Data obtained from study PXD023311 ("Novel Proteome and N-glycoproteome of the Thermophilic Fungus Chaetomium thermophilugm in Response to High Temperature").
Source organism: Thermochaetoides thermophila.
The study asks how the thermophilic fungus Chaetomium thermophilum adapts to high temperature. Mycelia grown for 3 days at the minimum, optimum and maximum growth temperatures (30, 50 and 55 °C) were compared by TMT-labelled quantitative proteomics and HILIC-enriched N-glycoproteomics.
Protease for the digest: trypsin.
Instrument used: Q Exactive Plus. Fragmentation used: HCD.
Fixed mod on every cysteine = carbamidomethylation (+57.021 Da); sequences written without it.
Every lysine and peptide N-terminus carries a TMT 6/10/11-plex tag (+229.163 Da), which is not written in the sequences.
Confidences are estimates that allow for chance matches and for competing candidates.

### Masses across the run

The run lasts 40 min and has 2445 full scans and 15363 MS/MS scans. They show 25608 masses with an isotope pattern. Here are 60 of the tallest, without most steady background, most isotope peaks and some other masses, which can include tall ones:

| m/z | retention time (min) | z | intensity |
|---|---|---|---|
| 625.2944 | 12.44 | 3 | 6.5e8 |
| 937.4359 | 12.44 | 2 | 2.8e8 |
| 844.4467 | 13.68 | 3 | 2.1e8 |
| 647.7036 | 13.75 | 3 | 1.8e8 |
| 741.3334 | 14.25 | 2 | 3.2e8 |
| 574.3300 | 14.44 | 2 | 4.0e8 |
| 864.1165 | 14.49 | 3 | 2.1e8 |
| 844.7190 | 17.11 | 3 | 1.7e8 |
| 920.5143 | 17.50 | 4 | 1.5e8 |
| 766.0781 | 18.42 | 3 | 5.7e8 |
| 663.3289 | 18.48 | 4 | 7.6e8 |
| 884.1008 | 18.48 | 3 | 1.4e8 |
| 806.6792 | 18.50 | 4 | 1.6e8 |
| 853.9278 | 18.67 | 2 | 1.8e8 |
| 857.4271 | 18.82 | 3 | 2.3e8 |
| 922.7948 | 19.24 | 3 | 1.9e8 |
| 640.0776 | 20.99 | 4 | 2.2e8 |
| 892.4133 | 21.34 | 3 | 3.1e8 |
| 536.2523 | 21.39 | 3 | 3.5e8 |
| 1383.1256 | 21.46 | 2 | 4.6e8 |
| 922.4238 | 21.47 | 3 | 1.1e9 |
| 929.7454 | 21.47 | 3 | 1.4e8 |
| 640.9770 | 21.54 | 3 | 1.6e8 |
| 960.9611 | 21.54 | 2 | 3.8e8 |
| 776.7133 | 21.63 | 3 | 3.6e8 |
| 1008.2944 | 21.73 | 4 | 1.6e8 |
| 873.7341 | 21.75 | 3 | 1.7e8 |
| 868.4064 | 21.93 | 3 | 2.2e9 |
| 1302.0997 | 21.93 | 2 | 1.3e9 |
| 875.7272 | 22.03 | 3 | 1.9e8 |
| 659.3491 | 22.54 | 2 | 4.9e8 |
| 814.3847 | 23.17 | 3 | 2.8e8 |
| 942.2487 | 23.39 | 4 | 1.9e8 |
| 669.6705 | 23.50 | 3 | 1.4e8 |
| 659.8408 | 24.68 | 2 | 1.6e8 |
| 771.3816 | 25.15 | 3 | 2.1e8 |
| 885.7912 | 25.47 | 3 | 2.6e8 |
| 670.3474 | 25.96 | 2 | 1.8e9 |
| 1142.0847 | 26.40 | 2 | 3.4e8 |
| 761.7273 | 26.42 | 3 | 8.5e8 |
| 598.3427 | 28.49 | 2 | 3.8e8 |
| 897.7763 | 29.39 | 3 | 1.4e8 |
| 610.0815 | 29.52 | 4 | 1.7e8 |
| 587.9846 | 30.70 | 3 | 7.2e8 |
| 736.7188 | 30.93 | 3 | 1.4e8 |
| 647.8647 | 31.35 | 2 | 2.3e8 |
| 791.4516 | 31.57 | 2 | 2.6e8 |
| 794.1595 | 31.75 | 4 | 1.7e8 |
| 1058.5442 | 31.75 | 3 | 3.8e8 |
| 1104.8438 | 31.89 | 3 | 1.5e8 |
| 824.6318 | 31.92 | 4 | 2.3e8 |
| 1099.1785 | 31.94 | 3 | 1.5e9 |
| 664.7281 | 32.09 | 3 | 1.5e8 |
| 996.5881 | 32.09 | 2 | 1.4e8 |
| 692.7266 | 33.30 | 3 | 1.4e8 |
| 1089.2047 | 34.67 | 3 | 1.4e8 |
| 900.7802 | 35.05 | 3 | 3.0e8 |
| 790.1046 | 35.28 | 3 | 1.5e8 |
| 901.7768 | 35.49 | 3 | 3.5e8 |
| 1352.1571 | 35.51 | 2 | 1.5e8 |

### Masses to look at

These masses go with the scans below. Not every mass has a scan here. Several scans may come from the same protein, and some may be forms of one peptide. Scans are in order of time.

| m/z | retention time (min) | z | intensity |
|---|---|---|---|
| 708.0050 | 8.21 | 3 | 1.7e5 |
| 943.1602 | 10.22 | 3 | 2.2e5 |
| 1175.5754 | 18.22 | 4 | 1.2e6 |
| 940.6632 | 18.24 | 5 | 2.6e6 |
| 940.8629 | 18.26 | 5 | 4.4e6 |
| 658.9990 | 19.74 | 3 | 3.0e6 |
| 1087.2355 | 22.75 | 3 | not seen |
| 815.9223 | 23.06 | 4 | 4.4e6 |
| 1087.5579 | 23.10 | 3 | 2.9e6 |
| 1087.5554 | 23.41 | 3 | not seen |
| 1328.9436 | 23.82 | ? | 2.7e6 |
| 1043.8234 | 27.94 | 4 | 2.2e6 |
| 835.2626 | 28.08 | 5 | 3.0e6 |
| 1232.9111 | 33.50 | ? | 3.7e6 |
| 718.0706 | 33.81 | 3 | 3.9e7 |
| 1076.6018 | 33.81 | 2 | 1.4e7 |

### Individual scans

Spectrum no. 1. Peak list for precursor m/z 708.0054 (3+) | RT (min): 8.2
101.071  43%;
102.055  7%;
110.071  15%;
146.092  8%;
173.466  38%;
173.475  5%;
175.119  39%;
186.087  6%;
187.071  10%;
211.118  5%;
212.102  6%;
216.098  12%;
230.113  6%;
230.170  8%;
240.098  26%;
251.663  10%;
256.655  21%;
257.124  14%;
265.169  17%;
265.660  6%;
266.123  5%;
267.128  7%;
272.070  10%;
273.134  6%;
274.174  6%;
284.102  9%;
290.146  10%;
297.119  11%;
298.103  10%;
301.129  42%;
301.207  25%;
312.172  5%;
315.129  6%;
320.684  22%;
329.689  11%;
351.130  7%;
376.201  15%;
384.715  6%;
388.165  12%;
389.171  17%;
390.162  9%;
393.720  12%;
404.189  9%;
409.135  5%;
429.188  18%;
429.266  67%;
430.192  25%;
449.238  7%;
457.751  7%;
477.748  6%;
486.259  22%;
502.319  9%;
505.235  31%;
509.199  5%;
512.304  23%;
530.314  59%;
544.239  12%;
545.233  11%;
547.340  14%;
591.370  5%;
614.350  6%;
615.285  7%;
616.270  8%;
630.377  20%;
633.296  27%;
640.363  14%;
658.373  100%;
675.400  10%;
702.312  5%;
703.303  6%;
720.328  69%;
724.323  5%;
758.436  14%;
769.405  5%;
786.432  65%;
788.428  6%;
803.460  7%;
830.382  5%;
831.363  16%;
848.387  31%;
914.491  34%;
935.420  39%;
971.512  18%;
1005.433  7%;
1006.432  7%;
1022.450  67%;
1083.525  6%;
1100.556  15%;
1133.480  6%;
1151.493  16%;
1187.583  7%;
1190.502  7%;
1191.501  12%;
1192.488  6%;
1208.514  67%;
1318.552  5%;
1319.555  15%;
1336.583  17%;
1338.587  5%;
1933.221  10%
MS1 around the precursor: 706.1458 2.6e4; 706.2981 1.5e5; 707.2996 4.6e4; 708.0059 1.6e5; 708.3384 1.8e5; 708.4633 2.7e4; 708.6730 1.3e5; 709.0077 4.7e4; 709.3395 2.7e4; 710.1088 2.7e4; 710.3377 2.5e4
Rank 1: AQTQQQGESSQSQTNDR (0.99)
Fragment assignments: 101.071 -> imm Q | 102.055 -> imm E | 175.119 -> y1 | 186.087 -> internal QG | 187.071 -> internal GE | 212.102 -> internal QT-H2O | 216.098 -> internal SQ | 230.113 -> internal QT | 230.170 -> whole tag | 257.124 -> internal QQ | 290.146 -> y2 | 297.119 -> internal QGE-H2O | 301.207 -> b1 | 315.129 -> internal QGE | 390.162 -> internal SSQS | 404.189 -> y3 | 429.266 -> b2 | 502.319 -> a3 | 505.235 -> y4 | 512.304 -> b3-H2O | 530.314 -> b3 | 615.285 -> y5-H2O | 616.270 -> y5-NH3 | 630.377 -> a4 | 633.296 -> y5 | 640.363 -> b4-H2O | 658.373 -> b4 | 702.312 -> y6-H2O | 703.303 -> y6-NH3 | 720.328 -> y6 | 758.436 -> a5 | 769.405 -> b5-NH3 | 786.432 -> b5 | 830.382 -> y7-H2O | 831.363 -> y7-NH3 | 848.387 -> y7 | 914.491 -> b6 | 935.420 -> y8 | 971.512 -> b7 | 1005.433 -> y9-NH3 | 1006.432 -> y9-NH3 M+1 | 1022.450 -> y9 | 1083.525 -> b8-NH3 | 1100.556 -> b8 | 1133.480 -> y10-H2O | 1151.493 -> y10 | 1187.583 -> b9 | 1190.502 -> y11-H2O | 1208.514 -> y11 | 1318.552 -> y12-H2O | 1319.555 -> y12-NH3 | 1336.583 -> y12

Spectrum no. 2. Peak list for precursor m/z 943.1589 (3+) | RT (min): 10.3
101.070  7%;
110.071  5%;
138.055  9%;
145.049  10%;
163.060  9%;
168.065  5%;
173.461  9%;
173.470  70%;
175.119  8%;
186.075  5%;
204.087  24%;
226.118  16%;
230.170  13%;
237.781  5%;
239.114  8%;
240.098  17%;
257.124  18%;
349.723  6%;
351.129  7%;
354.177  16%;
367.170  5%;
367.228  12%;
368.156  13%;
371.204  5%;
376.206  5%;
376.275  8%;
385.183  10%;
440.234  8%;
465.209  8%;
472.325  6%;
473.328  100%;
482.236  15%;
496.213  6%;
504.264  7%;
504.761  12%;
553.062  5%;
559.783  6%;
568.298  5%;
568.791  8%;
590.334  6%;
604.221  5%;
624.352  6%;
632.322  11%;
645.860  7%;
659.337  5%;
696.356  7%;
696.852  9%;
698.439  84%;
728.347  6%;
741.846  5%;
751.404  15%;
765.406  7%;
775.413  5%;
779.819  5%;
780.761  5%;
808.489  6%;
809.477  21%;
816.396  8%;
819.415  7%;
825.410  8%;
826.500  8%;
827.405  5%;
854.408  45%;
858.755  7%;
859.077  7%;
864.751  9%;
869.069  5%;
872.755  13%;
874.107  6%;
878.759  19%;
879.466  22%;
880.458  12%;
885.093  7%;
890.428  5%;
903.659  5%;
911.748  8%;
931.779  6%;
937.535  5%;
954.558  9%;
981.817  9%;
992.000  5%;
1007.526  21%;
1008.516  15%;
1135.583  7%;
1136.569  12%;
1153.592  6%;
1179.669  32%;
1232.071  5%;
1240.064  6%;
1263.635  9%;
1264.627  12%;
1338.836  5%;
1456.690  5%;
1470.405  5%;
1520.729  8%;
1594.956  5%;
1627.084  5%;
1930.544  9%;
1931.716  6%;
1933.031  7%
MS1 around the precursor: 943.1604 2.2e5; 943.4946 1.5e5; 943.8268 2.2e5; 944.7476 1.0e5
Rank 1: HQQQQQQQQQ(+0.98)QPQQQPQPK (0.45); or HQQQQQQQQQQPQQQPQPK selected as M+1 (0.15); or HQQQQQQQQ(+0.98)QQPQQQPQPK (0.15); or HQQQQQQQQQQ(+0.98)PQQQPQPK (0.10)
Fragment assignments (first sequence): 101.070 -> imm Q | 110.071 -> imm H | 230.170 -> whole tag | 349.723 -> y4++ | 354.177 -> internal QPQ | 367.228 -> b1 | 376.206 -> b4++ | 376.275 -> y1 | 385.183 -> internal QQQ | 440.234 -> b5++ | 473.328 -> y2 | 482.236 -> internal QPQQ | 504.264 -> b6++ | 559.783 -> b7-NH3++ | 568.298 -> b7++ | 590.334 -> y8++ | 632.322 -> b8++ | 645.860 -> y9-NH3++ | 696.356 -> b9++ | 696.852 -> b9++ M+1 | 698.439 -> y4 | 751.404 -> b4 | 809.477 -> y5-NH3 | 816.396 -> b11-NH3++ | 826.500 -> y5 | 879.466 -> b5 | 937.535 -> y6-NH3 | 954.558 -> y6 | 1007.526 -> b6 | 1135.583 -> b7 | 1179.669 -> y8 | 1263.635 -> b8 | 1520.729 -> b10

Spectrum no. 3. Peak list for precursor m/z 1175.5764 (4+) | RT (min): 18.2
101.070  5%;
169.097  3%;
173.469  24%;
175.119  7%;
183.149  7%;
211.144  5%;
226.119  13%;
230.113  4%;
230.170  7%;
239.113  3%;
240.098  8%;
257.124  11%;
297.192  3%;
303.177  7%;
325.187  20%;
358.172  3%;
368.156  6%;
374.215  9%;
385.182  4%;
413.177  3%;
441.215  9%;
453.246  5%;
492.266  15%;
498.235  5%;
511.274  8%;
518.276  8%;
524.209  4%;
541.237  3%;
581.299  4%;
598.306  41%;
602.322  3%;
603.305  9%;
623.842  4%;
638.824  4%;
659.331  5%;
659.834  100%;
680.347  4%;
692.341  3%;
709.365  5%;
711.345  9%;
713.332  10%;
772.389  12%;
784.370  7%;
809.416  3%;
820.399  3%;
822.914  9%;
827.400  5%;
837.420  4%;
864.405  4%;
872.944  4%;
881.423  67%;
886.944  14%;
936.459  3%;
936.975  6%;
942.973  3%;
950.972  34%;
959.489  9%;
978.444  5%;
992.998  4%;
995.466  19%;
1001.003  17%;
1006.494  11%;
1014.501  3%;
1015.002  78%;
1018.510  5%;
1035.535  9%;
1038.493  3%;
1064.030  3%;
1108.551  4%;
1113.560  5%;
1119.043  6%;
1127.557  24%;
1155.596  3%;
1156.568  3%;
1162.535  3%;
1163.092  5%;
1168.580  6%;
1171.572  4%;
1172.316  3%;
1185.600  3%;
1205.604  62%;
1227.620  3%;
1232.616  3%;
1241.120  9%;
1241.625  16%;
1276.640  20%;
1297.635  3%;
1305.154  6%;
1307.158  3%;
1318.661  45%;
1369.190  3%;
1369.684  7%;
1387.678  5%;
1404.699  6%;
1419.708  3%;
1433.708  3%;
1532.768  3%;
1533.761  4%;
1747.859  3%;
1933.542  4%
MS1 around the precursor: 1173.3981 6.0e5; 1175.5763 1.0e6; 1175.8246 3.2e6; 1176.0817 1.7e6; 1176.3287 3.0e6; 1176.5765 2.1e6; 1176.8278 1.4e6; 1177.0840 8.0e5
Rank 1: FDTSAQRPADPQTQQQPQVQQQQSNTQQAPLNPADSHAQR (0.99)
Fragment assignments: 101.070 -> imm Q | 169.097 -> internal PA | 175.119 -> y1 | 183.149 -> internal PL-CO | 211.144 -> internal PL | 226.119 -> internal PQ | 230.113 -> internal QT | 230.170 -> whole tag | 257.124 -> internal QQ | 303.177 -> y2 | 325.187 -> internal PQV | 358.172 -> internal QTQ | 374.215 -> y3 | 385.182 -> internal QQQ | 441.215 -> y8++ | 453.246 -> internal QPQV | 492.266 -> b2 | 498.235 -> y9++ | 511.274 -> y4 | 518.276 -> b7++ | 598.306 -> y5 | 602.322 -> b9++ | 603.305 -> y11++ | 638.824 -> y12++ | 659.834 -> b10++ | 680.347 -> b4 | 709.365 -> internal PQVQQQ | 711.345 -> internal PQTQQQ | 713.332 -> y6 | 772.389 -> b12++ | 784.370 -> y7 | 822.914 -> b13++ | 864.405 -> y8-NH3 | 881.423 -> y8 | 886.944 -> b14++ | 950.972 -> b15++ | 978.444 -> y9-NH3 | 995.466 -> y9 | 1006.494 -> b16-NH3++ | 1015.002 -> b16++ | 1018.510 -> b7-NH3 | 1035.535 -> b7 | 1108.551 -> y10 | 1119.043 -> b18-NH3++ | 1127.557 -> b18++ | 1168.580 -> b19-NH3++ | 1205.604 -> y11 | 1232.616 -> b20-NH3++ | 1241.120 -> b20++ | 1241.625 -> b20++ M+1 | 1276.640 -> y12 | 1305.154 -> b21++ | 1318.661 -> b10 | 1369.190 -> b22++ | 1369.684 -> b22++ M+1 | 1387.678 -> y13-NH3 | 1404.699 -> y13 | 1532.768 -> y14 | 1533.761 -> y14 M+1 | 1747.859 -> y16

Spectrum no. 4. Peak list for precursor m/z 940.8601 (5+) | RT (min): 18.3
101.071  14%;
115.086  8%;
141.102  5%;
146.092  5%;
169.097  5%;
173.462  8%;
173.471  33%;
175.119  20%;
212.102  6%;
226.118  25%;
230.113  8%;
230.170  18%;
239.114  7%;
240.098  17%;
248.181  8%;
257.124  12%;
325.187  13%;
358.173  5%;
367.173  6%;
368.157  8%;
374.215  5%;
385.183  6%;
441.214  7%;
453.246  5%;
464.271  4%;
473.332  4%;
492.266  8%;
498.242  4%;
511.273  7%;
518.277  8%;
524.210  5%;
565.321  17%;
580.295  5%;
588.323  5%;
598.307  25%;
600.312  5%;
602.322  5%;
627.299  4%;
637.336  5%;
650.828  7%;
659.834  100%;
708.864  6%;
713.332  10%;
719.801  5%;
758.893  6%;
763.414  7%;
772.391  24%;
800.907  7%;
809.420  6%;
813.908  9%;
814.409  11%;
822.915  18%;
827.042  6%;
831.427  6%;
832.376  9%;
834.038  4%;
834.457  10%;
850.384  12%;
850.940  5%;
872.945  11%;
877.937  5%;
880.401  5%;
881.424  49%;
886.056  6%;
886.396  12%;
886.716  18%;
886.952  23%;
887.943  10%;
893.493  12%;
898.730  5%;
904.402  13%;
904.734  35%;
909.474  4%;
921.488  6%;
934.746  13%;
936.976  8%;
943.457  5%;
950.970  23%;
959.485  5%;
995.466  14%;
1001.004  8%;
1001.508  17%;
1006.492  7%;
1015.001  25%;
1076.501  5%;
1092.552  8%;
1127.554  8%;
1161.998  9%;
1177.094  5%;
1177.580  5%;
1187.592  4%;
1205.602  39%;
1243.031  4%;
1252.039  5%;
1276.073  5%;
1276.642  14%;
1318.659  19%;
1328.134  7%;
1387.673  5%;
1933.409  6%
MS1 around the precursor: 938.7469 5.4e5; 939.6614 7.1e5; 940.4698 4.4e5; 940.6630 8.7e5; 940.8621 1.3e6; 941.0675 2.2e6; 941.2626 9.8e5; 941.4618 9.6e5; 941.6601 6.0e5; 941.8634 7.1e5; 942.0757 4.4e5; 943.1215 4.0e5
Rank 1: FDTSAQRPADPQTQQQPQVQQQQSNTQQAPLNPADSHAQR selected as M+1 (0.45); or FDTSAQRPADPQTQQQPQVQQQQSN(+0.98)TQQAPLNPADSHAQR (0.20); or FDTSAQRPADPQTQQQPQVQ(+0.98)QQQSNTQQAPLNPADSHAQR (0.05); or FDTSAQRPADPQTQQQPQVQQQ(+0.98)QSNTQQAPLNPADSHAQR (0.05)
Fragment assignments (first sequence): 101.071 -> imm Q | 141.102 -> internal PA-CO | 169.097 -> internal PA | 175.119 -> y1 | 212.102 -> internal NP | 226.118 -> internal PQ | 230.113 -> internal QT | 230.170 -> whole tag | 257.124 -> internal QQ | 325.187 -> internal PQV | 358.173 -> internal QTQ | 374.215 -> y3 | 385.183 -> internal QQQ | 441.214 -> y8++ | 453.246 -> internal QPQV | 464.271 -> a2 | 492.266 -> b2 | 498.242 -> y9++ | 511.273 -> y4 | 518.277 -> b7++ | 565.321 -> a3 | 580.295 -> y5-H2O | 598.307 -> y5 | 602.322 -> b9++ | 650.828 -> b10-H2O++ | 659.834 -> b10++ | 713.332 -> y6 | 772.391 -> b12++ | 813.908 -> b13-H2O++ | 814.409 -> b13-NH3++ | 822.915 -> b13++ | 877.937 -> b14-H2O++ | 881.424 -> y8 | 886.952 -> b14++ | 950.970 -> b15++ | 995.466 -> y9 | 1006.492 -> b16-NH3++ | 1015.001 -> b16++ | 1127.554 -> b18++ | 1177.094 -> b19++ | 1187.592 -> y11-H2O | 1205.602 -> y11 | 1276.642 -> y12 | 1318.659 -> b10 | 1387.673 -> y13-NH3

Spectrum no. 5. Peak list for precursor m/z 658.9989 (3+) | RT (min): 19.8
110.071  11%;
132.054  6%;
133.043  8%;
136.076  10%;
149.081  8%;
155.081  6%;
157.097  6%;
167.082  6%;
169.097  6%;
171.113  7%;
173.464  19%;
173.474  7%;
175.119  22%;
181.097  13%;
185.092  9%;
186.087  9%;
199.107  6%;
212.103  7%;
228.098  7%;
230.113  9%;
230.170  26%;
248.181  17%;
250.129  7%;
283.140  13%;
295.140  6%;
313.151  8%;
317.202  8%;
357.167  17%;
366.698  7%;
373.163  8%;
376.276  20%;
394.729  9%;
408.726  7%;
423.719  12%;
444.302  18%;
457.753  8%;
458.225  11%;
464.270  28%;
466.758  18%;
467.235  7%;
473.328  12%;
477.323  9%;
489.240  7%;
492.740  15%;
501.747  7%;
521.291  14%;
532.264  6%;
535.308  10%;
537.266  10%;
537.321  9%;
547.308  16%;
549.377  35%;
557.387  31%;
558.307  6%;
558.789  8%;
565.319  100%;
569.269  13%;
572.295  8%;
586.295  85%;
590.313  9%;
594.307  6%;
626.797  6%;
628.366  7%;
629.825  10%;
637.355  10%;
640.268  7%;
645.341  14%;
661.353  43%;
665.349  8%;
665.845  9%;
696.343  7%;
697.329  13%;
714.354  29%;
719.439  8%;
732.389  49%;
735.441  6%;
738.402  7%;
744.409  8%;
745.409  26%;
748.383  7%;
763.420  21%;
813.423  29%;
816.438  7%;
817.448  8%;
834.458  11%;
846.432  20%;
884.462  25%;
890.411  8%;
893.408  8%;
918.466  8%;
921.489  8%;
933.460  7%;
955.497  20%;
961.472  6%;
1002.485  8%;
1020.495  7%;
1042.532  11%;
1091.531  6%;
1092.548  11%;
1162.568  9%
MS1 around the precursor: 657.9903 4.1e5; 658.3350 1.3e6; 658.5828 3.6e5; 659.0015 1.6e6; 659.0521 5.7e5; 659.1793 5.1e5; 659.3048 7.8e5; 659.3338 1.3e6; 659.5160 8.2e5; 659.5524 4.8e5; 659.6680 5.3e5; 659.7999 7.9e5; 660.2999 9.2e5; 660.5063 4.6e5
Rank 1: WSSAANSSAAVQPGQER (0.98)
Fragment assignments: 175.119 -> y1 | 212.103 -> internal SAA-H2O | 230.113 -> internal SAA | 230.170 -> whole tag | 283.140 -> internal QPG | 489.240 -> y4 | 569.269 -> y5-NH3 | 586.295 -> y5 | 590.313 -> b3 | 661.353 -> b4 | 696.343 -> y6-H2O | 697.329 -> y6-NH3 | 714.354 -> y6 | 732.389 -> b5 | 813.423 -> y7 | 846.432 -> b6 | 884.462 -> y8 | 933.460 -> b7 | 955.497 -> y9 | 1002.485 -> b8-H2O | 1020.495 -> b8 | 1042.532 -> y10 | 1091.531 -> b9 | 1162.568 -> b10

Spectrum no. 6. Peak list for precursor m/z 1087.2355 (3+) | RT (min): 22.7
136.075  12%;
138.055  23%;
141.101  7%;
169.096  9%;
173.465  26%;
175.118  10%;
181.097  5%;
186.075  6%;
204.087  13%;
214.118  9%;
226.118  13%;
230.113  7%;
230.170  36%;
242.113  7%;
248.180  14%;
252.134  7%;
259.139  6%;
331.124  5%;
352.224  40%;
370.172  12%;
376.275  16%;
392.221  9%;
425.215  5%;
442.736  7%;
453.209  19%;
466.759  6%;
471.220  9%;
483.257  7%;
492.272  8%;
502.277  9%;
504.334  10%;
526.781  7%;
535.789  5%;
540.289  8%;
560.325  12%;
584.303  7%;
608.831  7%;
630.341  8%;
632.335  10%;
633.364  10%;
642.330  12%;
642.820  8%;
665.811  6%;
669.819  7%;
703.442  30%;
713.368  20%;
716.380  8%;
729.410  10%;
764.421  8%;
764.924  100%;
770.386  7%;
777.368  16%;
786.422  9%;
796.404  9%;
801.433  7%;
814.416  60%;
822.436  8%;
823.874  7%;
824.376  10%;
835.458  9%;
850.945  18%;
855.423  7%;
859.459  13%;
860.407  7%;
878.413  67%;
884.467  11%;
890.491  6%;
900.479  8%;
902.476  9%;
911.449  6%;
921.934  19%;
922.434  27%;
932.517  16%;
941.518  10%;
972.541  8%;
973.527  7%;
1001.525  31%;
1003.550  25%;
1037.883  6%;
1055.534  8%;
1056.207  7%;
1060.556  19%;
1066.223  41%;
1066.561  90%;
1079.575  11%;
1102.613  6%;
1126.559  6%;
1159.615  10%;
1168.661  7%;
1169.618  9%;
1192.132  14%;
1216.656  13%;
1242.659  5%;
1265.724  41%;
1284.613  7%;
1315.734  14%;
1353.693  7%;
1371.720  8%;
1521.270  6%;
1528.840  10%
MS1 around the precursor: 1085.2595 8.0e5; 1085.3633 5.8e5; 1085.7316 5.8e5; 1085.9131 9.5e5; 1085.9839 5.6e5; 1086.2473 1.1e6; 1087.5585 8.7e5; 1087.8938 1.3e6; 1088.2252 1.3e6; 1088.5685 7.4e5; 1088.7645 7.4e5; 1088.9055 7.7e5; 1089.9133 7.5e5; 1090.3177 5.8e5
Rank 1: M(+15.99)AEEATPGSQTLVGNGGVVNVAGGN(+0.98)GNKR (0.90)
Fragment assignments: 175.118 -> y1 | 214.118 -> internal GGV | 230.170 -> whole tag | 242.113 -> internal PGS | 352.224 -> y4++ | 370.172 -> internal PGSQ | 466.759 -> y7++ | 471.220 -> internal PGSQT | 502.277 -> y8++ | 584.303 -> internal PGSQTL | 608.831 -> y10++ | 642.330 -> b4-CH4SO | 703.442 -> y4 | 713.368 -> b5-CH4SO | 764.924 -> y14++ | 777.368 -> b5 | 801.433 -> y5-NH3 | 814.416 -> b6-CH4SO | 860.407 -> b6-H2O | 878.413 -> b6 | 932.517 -> y7 | 1003.550 -> y8 | 1102.613 -> y9 | 1216.656 -> y10 | 1315.734 -> y11 | 1528.840 -> y14

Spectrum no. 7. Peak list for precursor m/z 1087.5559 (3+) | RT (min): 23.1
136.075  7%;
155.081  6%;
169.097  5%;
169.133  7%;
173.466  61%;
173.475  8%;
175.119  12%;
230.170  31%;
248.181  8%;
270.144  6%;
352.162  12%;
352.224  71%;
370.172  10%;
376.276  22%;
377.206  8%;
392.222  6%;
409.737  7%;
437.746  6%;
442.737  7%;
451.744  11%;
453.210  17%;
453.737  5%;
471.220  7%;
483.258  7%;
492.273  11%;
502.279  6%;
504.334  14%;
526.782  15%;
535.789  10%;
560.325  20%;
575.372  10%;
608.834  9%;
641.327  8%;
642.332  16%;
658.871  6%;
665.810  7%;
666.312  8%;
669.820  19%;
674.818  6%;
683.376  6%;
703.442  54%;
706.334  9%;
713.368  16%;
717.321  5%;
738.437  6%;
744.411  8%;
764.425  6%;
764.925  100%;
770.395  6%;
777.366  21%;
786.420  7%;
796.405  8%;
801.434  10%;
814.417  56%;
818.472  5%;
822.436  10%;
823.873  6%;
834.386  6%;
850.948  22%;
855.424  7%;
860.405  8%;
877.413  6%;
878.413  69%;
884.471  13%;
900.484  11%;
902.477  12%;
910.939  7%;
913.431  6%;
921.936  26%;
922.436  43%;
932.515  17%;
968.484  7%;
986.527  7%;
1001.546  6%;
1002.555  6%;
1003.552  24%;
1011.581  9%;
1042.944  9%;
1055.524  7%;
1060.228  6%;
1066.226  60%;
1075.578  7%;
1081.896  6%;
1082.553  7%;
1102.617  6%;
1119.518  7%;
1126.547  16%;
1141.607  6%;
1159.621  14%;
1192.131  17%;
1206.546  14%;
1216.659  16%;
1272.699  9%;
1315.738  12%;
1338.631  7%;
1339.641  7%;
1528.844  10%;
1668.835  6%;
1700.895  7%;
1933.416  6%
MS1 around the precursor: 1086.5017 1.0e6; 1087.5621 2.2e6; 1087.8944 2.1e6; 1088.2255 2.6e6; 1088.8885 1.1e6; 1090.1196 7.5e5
Relative to scan 6, the neutral mass is about 0.96 Da heavier. The peaks in common include scan 6's y8, y8++, y9, y10, y10++, y11, y14 and y14++.
Rank 1: M(+15.99)AEEATPGSQTLVGN(+0.98)GGVVNVAGGN(+0.98)GNKR (0.99)
Fragment assignments: 175.119 -> y1 | 230.170 -> whole tag | 270.144 -> internal ATP | 352.224 -> y4++ | 370.172 -> internal PGSQ | 377.206 -> b1 | 409.737 -> y5++ | 471.220 -> internal PGSQT | 502.279 -> y8++ | 608.834 -> y10++ | 642.332 -> b4-CH4SO | 703.442 -> y4 | 706.334 -> b4 | 713.368 -> b5-CH4SO | 764.925 -> y14++ | 777.366 -> b5 | 801.434 -> y5-NH3 | 814.417 -> b6-CH4SO | 818.472 -> y5 | 822.436 -> y15++ | 850.948 -> y16++ | 860.405 -> b6-H2O | 878.413 -> b6 | 900.484 -> y17++ | 932.515 -> y7 | 968.484 -> b8-CH4SO | 986.527 -> y8-NH3 | 1003.552 -> y8 | 1055.524 -> b9-CH4SO | 1066.226 -> p-CH4SO+++ | 1102.617 -> y9 | 1119.518 -> b9 | 1192.131 -> y23++ | 1216.659 -> y10 | 1315.738 -> y11 | 1528.844 -> y14 | 1668.835 -> b15-CH4SO | 1700.895 -> y16

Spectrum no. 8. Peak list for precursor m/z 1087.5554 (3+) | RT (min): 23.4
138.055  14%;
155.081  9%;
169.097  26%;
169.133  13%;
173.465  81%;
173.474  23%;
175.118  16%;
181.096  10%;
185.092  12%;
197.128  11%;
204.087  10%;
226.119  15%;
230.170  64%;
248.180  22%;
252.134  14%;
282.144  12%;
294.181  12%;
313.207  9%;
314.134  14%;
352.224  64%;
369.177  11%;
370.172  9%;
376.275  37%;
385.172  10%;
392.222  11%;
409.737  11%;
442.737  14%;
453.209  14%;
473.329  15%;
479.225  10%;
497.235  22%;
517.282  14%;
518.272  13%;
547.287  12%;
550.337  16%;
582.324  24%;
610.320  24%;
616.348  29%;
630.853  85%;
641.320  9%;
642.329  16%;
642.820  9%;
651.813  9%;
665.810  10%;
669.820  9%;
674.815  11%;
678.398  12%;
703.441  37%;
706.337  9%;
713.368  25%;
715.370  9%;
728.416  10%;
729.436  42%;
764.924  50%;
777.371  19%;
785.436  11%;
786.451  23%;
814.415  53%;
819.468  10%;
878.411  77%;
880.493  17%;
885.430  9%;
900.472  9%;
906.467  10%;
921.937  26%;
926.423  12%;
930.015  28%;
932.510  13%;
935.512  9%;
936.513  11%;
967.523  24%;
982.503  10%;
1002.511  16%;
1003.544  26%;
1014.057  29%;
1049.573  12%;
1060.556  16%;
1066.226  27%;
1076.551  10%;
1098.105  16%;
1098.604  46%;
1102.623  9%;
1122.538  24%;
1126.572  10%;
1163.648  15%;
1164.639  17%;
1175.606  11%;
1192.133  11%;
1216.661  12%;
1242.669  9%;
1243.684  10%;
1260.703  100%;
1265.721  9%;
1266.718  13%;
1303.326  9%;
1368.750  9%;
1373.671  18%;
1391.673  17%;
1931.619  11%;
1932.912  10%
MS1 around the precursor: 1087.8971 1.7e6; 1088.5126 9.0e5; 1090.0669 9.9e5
The same precursor as scan 7 and at about the same time. Recurring here: that scan's y5++, y7, y8, y9, y10, y14++, y17++ and y23++.
Rank 1: M(+15.99)AEEATPGSQTLVGN(+0.98)GGVVNVAGGN(+0.98)GNKR (0.85)
Fragment assignments: 175.118 -> y1 | 230.170 -> whole tag | 352.224 -> y4++ | 409.737 -> y5++ | 642.329 -> b4-CH4SO | 703.441 -> y4 | 706.337 -> b4 | 713.368 -> b5-CH4SO | 764.924 -> y14++ | 777.371 -> b5 | 814.415 -> b6-CH4SO | 878.411 -> b6 | 900.472 -> y17++ | 932.510 -> y7 | 1003.544 -> y8 | 1066.226 -> p-CH4SO+++ | 1102.623 -> y9 | 1192.133 -> y23++ | 1216.661 -> y10 | 1242.669 -> y24++

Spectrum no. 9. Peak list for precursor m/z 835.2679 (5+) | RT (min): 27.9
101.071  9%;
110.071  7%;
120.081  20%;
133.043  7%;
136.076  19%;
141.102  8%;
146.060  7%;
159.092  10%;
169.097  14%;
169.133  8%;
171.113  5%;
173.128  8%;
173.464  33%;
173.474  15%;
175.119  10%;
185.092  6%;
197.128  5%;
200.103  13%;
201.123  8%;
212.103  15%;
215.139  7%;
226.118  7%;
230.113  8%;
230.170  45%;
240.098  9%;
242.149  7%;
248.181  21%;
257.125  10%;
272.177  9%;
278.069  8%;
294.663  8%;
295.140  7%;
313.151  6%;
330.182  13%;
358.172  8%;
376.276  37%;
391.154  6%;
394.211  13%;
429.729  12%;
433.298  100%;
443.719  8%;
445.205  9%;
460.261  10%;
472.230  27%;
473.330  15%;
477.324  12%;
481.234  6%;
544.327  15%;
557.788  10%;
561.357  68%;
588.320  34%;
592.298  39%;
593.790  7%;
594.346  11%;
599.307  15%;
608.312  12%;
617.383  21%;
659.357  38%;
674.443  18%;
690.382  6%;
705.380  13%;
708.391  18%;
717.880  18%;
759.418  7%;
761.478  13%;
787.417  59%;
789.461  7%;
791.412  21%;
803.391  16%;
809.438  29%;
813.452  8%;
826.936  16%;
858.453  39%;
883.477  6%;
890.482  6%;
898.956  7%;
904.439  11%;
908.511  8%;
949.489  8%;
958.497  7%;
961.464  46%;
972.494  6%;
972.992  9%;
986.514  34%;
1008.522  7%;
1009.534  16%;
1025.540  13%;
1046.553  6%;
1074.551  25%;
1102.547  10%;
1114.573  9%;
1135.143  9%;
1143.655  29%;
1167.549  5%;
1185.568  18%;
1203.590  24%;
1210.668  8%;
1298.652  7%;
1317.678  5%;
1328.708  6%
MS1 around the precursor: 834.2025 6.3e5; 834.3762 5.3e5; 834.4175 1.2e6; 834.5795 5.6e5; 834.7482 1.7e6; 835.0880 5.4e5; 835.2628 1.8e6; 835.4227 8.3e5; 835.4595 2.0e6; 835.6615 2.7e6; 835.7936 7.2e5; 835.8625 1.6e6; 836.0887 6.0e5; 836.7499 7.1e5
Rank 1: TEQAQAQQTLSTQQIPSQVHRPPPTLPAFSLQGK selected as M+1 (0.85)
Fragment assignments: 101.071 -> imm Q | 110.071 -> imm H | 120.081 -> imm F | 230.170 -> whole tag | 295.140 -> internal PSQ-H2O | 313.151 -> internal PSQ | 358.172 -> internal QQT | 376.276 -> y1 | 433.298 -> y2 | 445.205 -> internal STQQ | 460.261 -> b2 | 544.327 -> y3-NH3 | 561.357 -> y3 | 588.320 -> b3 | 659.357 -> b4 | 674.443 -> y4 | 705.380 -> internal PSQVHR | 759.418 -> a5 | 761.478 -> y5 | 787.417 -> b5 | 858.453 -> b6 | 986.514 -> b7 | 1114.573 -> b8 | 1135.143 -> y19-NH3++ | 1143.655 -> y19++ | 1328.708 -> b10

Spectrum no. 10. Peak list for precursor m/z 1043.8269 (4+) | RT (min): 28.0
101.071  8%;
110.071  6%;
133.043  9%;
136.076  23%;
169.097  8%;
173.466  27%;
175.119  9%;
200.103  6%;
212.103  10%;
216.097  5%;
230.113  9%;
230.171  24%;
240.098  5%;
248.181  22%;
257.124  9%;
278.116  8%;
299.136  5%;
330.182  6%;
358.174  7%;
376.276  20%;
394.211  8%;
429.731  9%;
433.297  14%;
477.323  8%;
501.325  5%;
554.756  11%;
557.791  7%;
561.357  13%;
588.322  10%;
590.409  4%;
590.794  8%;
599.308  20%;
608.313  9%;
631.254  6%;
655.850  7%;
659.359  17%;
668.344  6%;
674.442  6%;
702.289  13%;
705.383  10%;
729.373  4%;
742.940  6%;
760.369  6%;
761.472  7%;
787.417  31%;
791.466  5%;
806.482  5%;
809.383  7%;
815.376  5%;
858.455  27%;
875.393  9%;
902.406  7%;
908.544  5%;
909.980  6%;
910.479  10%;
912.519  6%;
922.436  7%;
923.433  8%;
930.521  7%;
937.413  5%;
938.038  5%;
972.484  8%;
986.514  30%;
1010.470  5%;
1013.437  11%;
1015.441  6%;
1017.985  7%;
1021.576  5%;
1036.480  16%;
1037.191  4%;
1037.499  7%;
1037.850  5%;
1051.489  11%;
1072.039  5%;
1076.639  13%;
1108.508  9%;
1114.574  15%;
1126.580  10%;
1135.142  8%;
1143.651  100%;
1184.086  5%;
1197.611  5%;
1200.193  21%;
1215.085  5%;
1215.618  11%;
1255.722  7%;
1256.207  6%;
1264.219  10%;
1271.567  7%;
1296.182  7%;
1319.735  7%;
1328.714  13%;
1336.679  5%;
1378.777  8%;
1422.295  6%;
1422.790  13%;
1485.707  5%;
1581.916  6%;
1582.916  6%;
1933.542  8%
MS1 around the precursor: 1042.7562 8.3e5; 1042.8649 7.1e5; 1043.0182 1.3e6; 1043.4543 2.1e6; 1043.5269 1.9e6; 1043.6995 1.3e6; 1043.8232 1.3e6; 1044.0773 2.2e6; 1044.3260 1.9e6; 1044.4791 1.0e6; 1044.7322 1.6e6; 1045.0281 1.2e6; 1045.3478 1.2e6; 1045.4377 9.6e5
Rank 1: TEQAQAQQTLSTQQIPSQVHRPPPTLPAFSLQGK selected as M+1 (0.95)
Fragment assignments: 101.071 -> imm Q | 110.071 -> imm H | 169.097 -> internal PA | 200.103 -> internal QA | 212.103 -> internal QT-H2O | 216.097 -> internal SQ | 230.113 -> internal QT | 230.171 -> whole tag | 257.124 -> internal QQ | 358.174 -> internal QQT | 376.276 -> y1 | 433.297 -> y2 | 561.357 -> y3 | 588.322 -> b3 | 659.359 -> b4 | 674.442 -> y4 | 705.383 -> internal PSQVHR | 742.940 -> y12++ | 761.472 -> y5 | 787.417 -> b5 | 791.466 -> y13++ | 858.455 -> b6 | 908.544 -> y6 | 938.038 -> y15++ | 986.514 -> b7 | 1076.639 -> y8 | 1114.574 -> b8 | 1135.142 -> y19-NH3++ | 1143.651 -> y19++ | 1197.611 -> b9-H2O | 1200.193 -> y20++ | 1215.618 -> b9 | 1255.722 -> y21-NH3++ | 1264.219 -> y21++ | 1319.735 -> y22-NH3++ | 1328.714 -> b10 | 1378.777 -> y23++ | 1422.295 -> y24++ | 1422.790 -> y24++ M+1 | 1581.916 -> y13 | 1582.916 -> y13 M+1

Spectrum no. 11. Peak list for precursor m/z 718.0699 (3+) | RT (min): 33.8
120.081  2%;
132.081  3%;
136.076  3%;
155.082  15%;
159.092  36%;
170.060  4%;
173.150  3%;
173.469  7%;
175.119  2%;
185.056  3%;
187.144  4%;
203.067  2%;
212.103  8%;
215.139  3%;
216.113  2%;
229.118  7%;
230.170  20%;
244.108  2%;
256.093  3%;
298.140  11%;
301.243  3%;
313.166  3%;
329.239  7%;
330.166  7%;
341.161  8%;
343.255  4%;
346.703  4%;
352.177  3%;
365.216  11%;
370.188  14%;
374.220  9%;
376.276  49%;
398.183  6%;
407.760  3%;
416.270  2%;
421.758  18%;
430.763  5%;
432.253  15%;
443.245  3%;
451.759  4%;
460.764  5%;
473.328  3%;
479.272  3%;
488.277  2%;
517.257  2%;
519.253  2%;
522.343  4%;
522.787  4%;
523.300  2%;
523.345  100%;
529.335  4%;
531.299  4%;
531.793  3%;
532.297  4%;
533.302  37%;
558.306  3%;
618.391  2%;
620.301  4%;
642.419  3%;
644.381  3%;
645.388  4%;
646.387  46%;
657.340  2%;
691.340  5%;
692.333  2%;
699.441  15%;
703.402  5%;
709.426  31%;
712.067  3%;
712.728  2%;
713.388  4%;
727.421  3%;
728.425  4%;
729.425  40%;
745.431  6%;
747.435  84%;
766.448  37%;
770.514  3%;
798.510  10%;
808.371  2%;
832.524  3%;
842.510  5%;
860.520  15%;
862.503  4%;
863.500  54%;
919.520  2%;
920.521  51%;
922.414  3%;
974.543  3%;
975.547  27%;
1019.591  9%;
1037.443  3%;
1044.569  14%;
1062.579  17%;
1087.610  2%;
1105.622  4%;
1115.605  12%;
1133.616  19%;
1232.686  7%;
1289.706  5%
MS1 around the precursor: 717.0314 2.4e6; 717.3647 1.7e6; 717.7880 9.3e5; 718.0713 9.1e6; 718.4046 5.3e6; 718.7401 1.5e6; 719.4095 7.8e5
Rank 1: VSN(+0.98)ITIDSAVGPGWFK selected as M+2 (0.90)
Fragment assignments: 120.081 -> imm F | 159.092 -> imm W | 212.103 -> internal GPG | 230.170 -> whole tag | 301.243 -> a1 | 329.239 -> b1 | 330.166 -> internal N(+0.98)IT | 341.161 -> internal PGW | 346.703 -> y3-NH3++ | 376.276 -> y1 | 398.183 -> internal GPGW | 416.270 -> b2 | 432.253 -> y5++ | 460.764 -> y6++ | 523.345 -> y2 | 531.299 -> b3 | 532.297 -> b3 M+1 | 533.302 -> b3 M+2 | 644.381 -> b4 | 645.388 -> b4 M+1 | 646.387 -> b4 M+2 | 709.426 -> y3 | 727.421 -> b5-H2O | 728.425 -> b5-H2O M+1 | 729.425 -> b5-H2O M+2 | 745.431 -> b5 | 766.448 -> y4 | 863.500 -> y5 | 920.521 -> y6 | 1019.591 -> y7

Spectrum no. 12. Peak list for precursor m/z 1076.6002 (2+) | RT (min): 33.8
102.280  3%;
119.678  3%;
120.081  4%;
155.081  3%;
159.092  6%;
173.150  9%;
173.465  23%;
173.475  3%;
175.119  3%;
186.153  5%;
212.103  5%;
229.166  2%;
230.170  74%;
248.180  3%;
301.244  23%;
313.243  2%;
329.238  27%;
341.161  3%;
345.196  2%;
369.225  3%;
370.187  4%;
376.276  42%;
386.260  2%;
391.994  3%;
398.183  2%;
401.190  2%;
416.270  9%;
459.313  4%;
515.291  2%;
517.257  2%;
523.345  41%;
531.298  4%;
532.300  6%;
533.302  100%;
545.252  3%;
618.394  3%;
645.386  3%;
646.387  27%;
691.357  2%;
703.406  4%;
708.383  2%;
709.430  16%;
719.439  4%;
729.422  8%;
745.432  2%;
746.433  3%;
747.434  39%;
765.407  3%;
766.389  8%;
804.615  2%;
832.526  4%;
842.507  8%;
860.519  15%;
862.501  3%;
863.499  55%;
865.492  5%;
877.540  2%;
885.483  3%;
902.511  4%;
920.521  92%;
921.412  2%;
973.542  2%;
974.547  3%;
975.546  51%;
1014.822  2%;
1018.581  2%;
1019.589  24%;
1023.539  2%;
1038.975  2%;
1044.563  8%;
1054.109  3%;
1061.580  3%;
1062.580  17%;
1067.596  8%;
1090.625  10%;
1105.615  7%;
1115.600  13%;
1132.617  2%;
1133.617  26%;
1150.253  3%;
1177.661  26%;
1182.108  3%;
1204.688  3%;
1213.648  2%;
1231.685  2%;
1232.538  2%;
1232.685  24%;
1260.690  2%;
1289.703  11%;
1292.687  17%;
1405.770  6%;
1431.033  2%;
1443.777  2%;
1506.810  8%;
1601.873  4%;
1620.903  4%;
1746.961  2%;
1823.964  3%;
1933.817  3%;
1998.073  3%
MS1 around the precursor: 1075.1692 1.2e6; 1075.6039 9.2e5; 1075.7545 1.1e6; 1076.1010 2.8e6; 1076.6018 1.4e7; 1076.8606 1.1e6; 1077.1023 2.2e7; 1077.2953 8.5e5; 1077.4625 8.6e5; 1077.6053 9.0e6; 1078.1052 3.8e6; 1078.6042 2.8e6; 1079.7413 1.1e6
Rank 1: VSN(+0.98)ITIDSAVGPGWFK selected as M+2 (0.90)
Fragment assignments: 120.081 -> imm F | 159.092 -> imm W | 212.103 -> internal GPG | 230.170 -> whole tag | 301.244 -> a1 | 329.238 -> b1 | 341.161 -> internal PGW | 376.276 -> y1 | 398.183 -> internal GPGW | 416.270 -> b2 | 523.345 -> y2 | 531.298 -> b3 | 532.300 -> b3 M+1 | 533.302 -> b3 M+2 | 709.430 -> y3 | 745.432 -> b5 | 746.433 -> b5 M+1 | 747.434 -> b5 M+2 | 863.499 -> y5 | 920.521 -> y6 | 973.542 -> b7 | 974.547 -> b7 M+1 | 975.546 -> b7 M+2 | 1019.589 -> y7 | 1090.625 -> y8 | 1177.661 -> y9 | 1213.648 -> b10-NH3 | 1292.687 -> y10 | 1405.770 -> y11 | 1506.810 -> y12

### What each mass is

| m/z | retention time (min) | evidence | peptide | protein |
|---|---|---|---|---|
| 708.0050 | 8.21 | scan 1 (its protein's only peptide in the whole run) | AQTQQQGESSQSQTNDR | P-type Na(+) transporter (G0S451) (rests on one peptide) |
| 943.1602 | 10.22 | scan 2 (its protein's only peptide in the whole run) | HQQQQQQQQQ(+0.98)QPQQQPQPK (uncertain) | PHD-type domain-containing protein (G0S6H6) (rests on one peptide) |
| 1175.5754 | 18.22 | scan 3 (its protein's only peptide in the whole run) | FDTSAQRPADPQTQQQPQVQQQQSNTQQAPLNPADSHAQR | Uncharacterized protein (G0S8A2) (rests on one peptide) |
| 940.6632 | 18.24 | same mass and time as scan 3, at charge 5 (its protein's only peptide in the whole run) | FDTSAQRPADPQTQQQPQVQQQQSNTQQAPLNPADSHAQR | Uncharacterized protein (G0S8A2) (rests on one peptide) |
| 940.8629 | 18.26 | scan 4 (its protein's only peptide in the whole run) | FDTSAQRPADPQTQQQPQVQQQQSNTQQAPLNPADSHAQR selected as M+1 (only a guess) | Uncharacterized protein (G0S8A2), if the peptide is right (rests on one peptide) |
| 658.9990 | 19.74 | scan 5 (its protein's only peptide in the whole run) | WSSAANSSAAVQPGQER | YTM1 (rests on one peptide) |
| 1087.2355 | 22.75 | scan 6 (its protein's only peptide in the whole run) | M(+15.99)AEEATPGSQTLVGNGGVVNVAGGN(+0.98)GNKR | Amidophosphoribosyltransferase (G0SE51) (rests on one peptide) |
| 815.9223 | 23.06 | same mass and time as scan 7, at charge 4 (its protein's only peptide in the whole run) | M(+15.99)AEEATPGSQTLVGN(+0.98)GGVVNVAGGN(+0.98)GNKR | Amidophosphoribosyltransferase (G0SE51) (rests on one peptide) |
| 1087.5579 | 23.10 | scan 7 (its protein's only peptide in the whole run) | M(+15.99)AEEATPGSQTLVGN(+0.98)GGVVNVAGGN(+0.98)GNKR | Amidophosphoribosyltransferase (G0SE51) (rests on one peptide) |
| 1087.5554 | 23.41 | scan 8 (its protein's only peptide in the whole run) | M(+15.99)AEEATPGSQTLVGN(+0.98)GGVVNVAGGN(+0.98)GNKR | Amidophosphoribosyltransferase (G0SE51) (rests on one peptide) |
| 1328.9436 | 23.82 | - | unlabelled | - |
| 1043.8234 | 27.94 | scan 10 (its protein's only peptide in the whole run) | TEQAQAQQTLSTQQIPSQVHRPPPTLPAFSLQGK selected as M+1 | D-arabinitol dehydrogenase-like protein (G0S1E7) (rests on one peptide) |
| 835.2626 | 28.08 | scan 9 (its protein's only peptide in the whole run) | TEQAQAQQTLSTQQIPSQVHRPPPTLPAFSLQGK selected as M+1 | D-arabinitol dehydrogenase-like protein (G0S1E7) (rests on one peptide) |
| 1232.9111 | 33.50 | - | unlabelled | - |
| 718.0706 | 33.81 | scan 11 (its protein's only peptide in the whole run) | VSN(+0.98)ITIDSAVGPGWFK selected as M+2 | lytic cellulose monooxygenase (C4-dehydrogenating) (G0S4L0) (rests on one peptide) |
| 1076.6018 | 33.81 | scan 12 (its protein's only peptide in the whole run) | VSN(+0.98)ITIDSAVGPGWFK selected as M+2 | lytic cellulose monooxygenase (C4-dehydrogenating) (G0S4L0) (rests on one peptide) |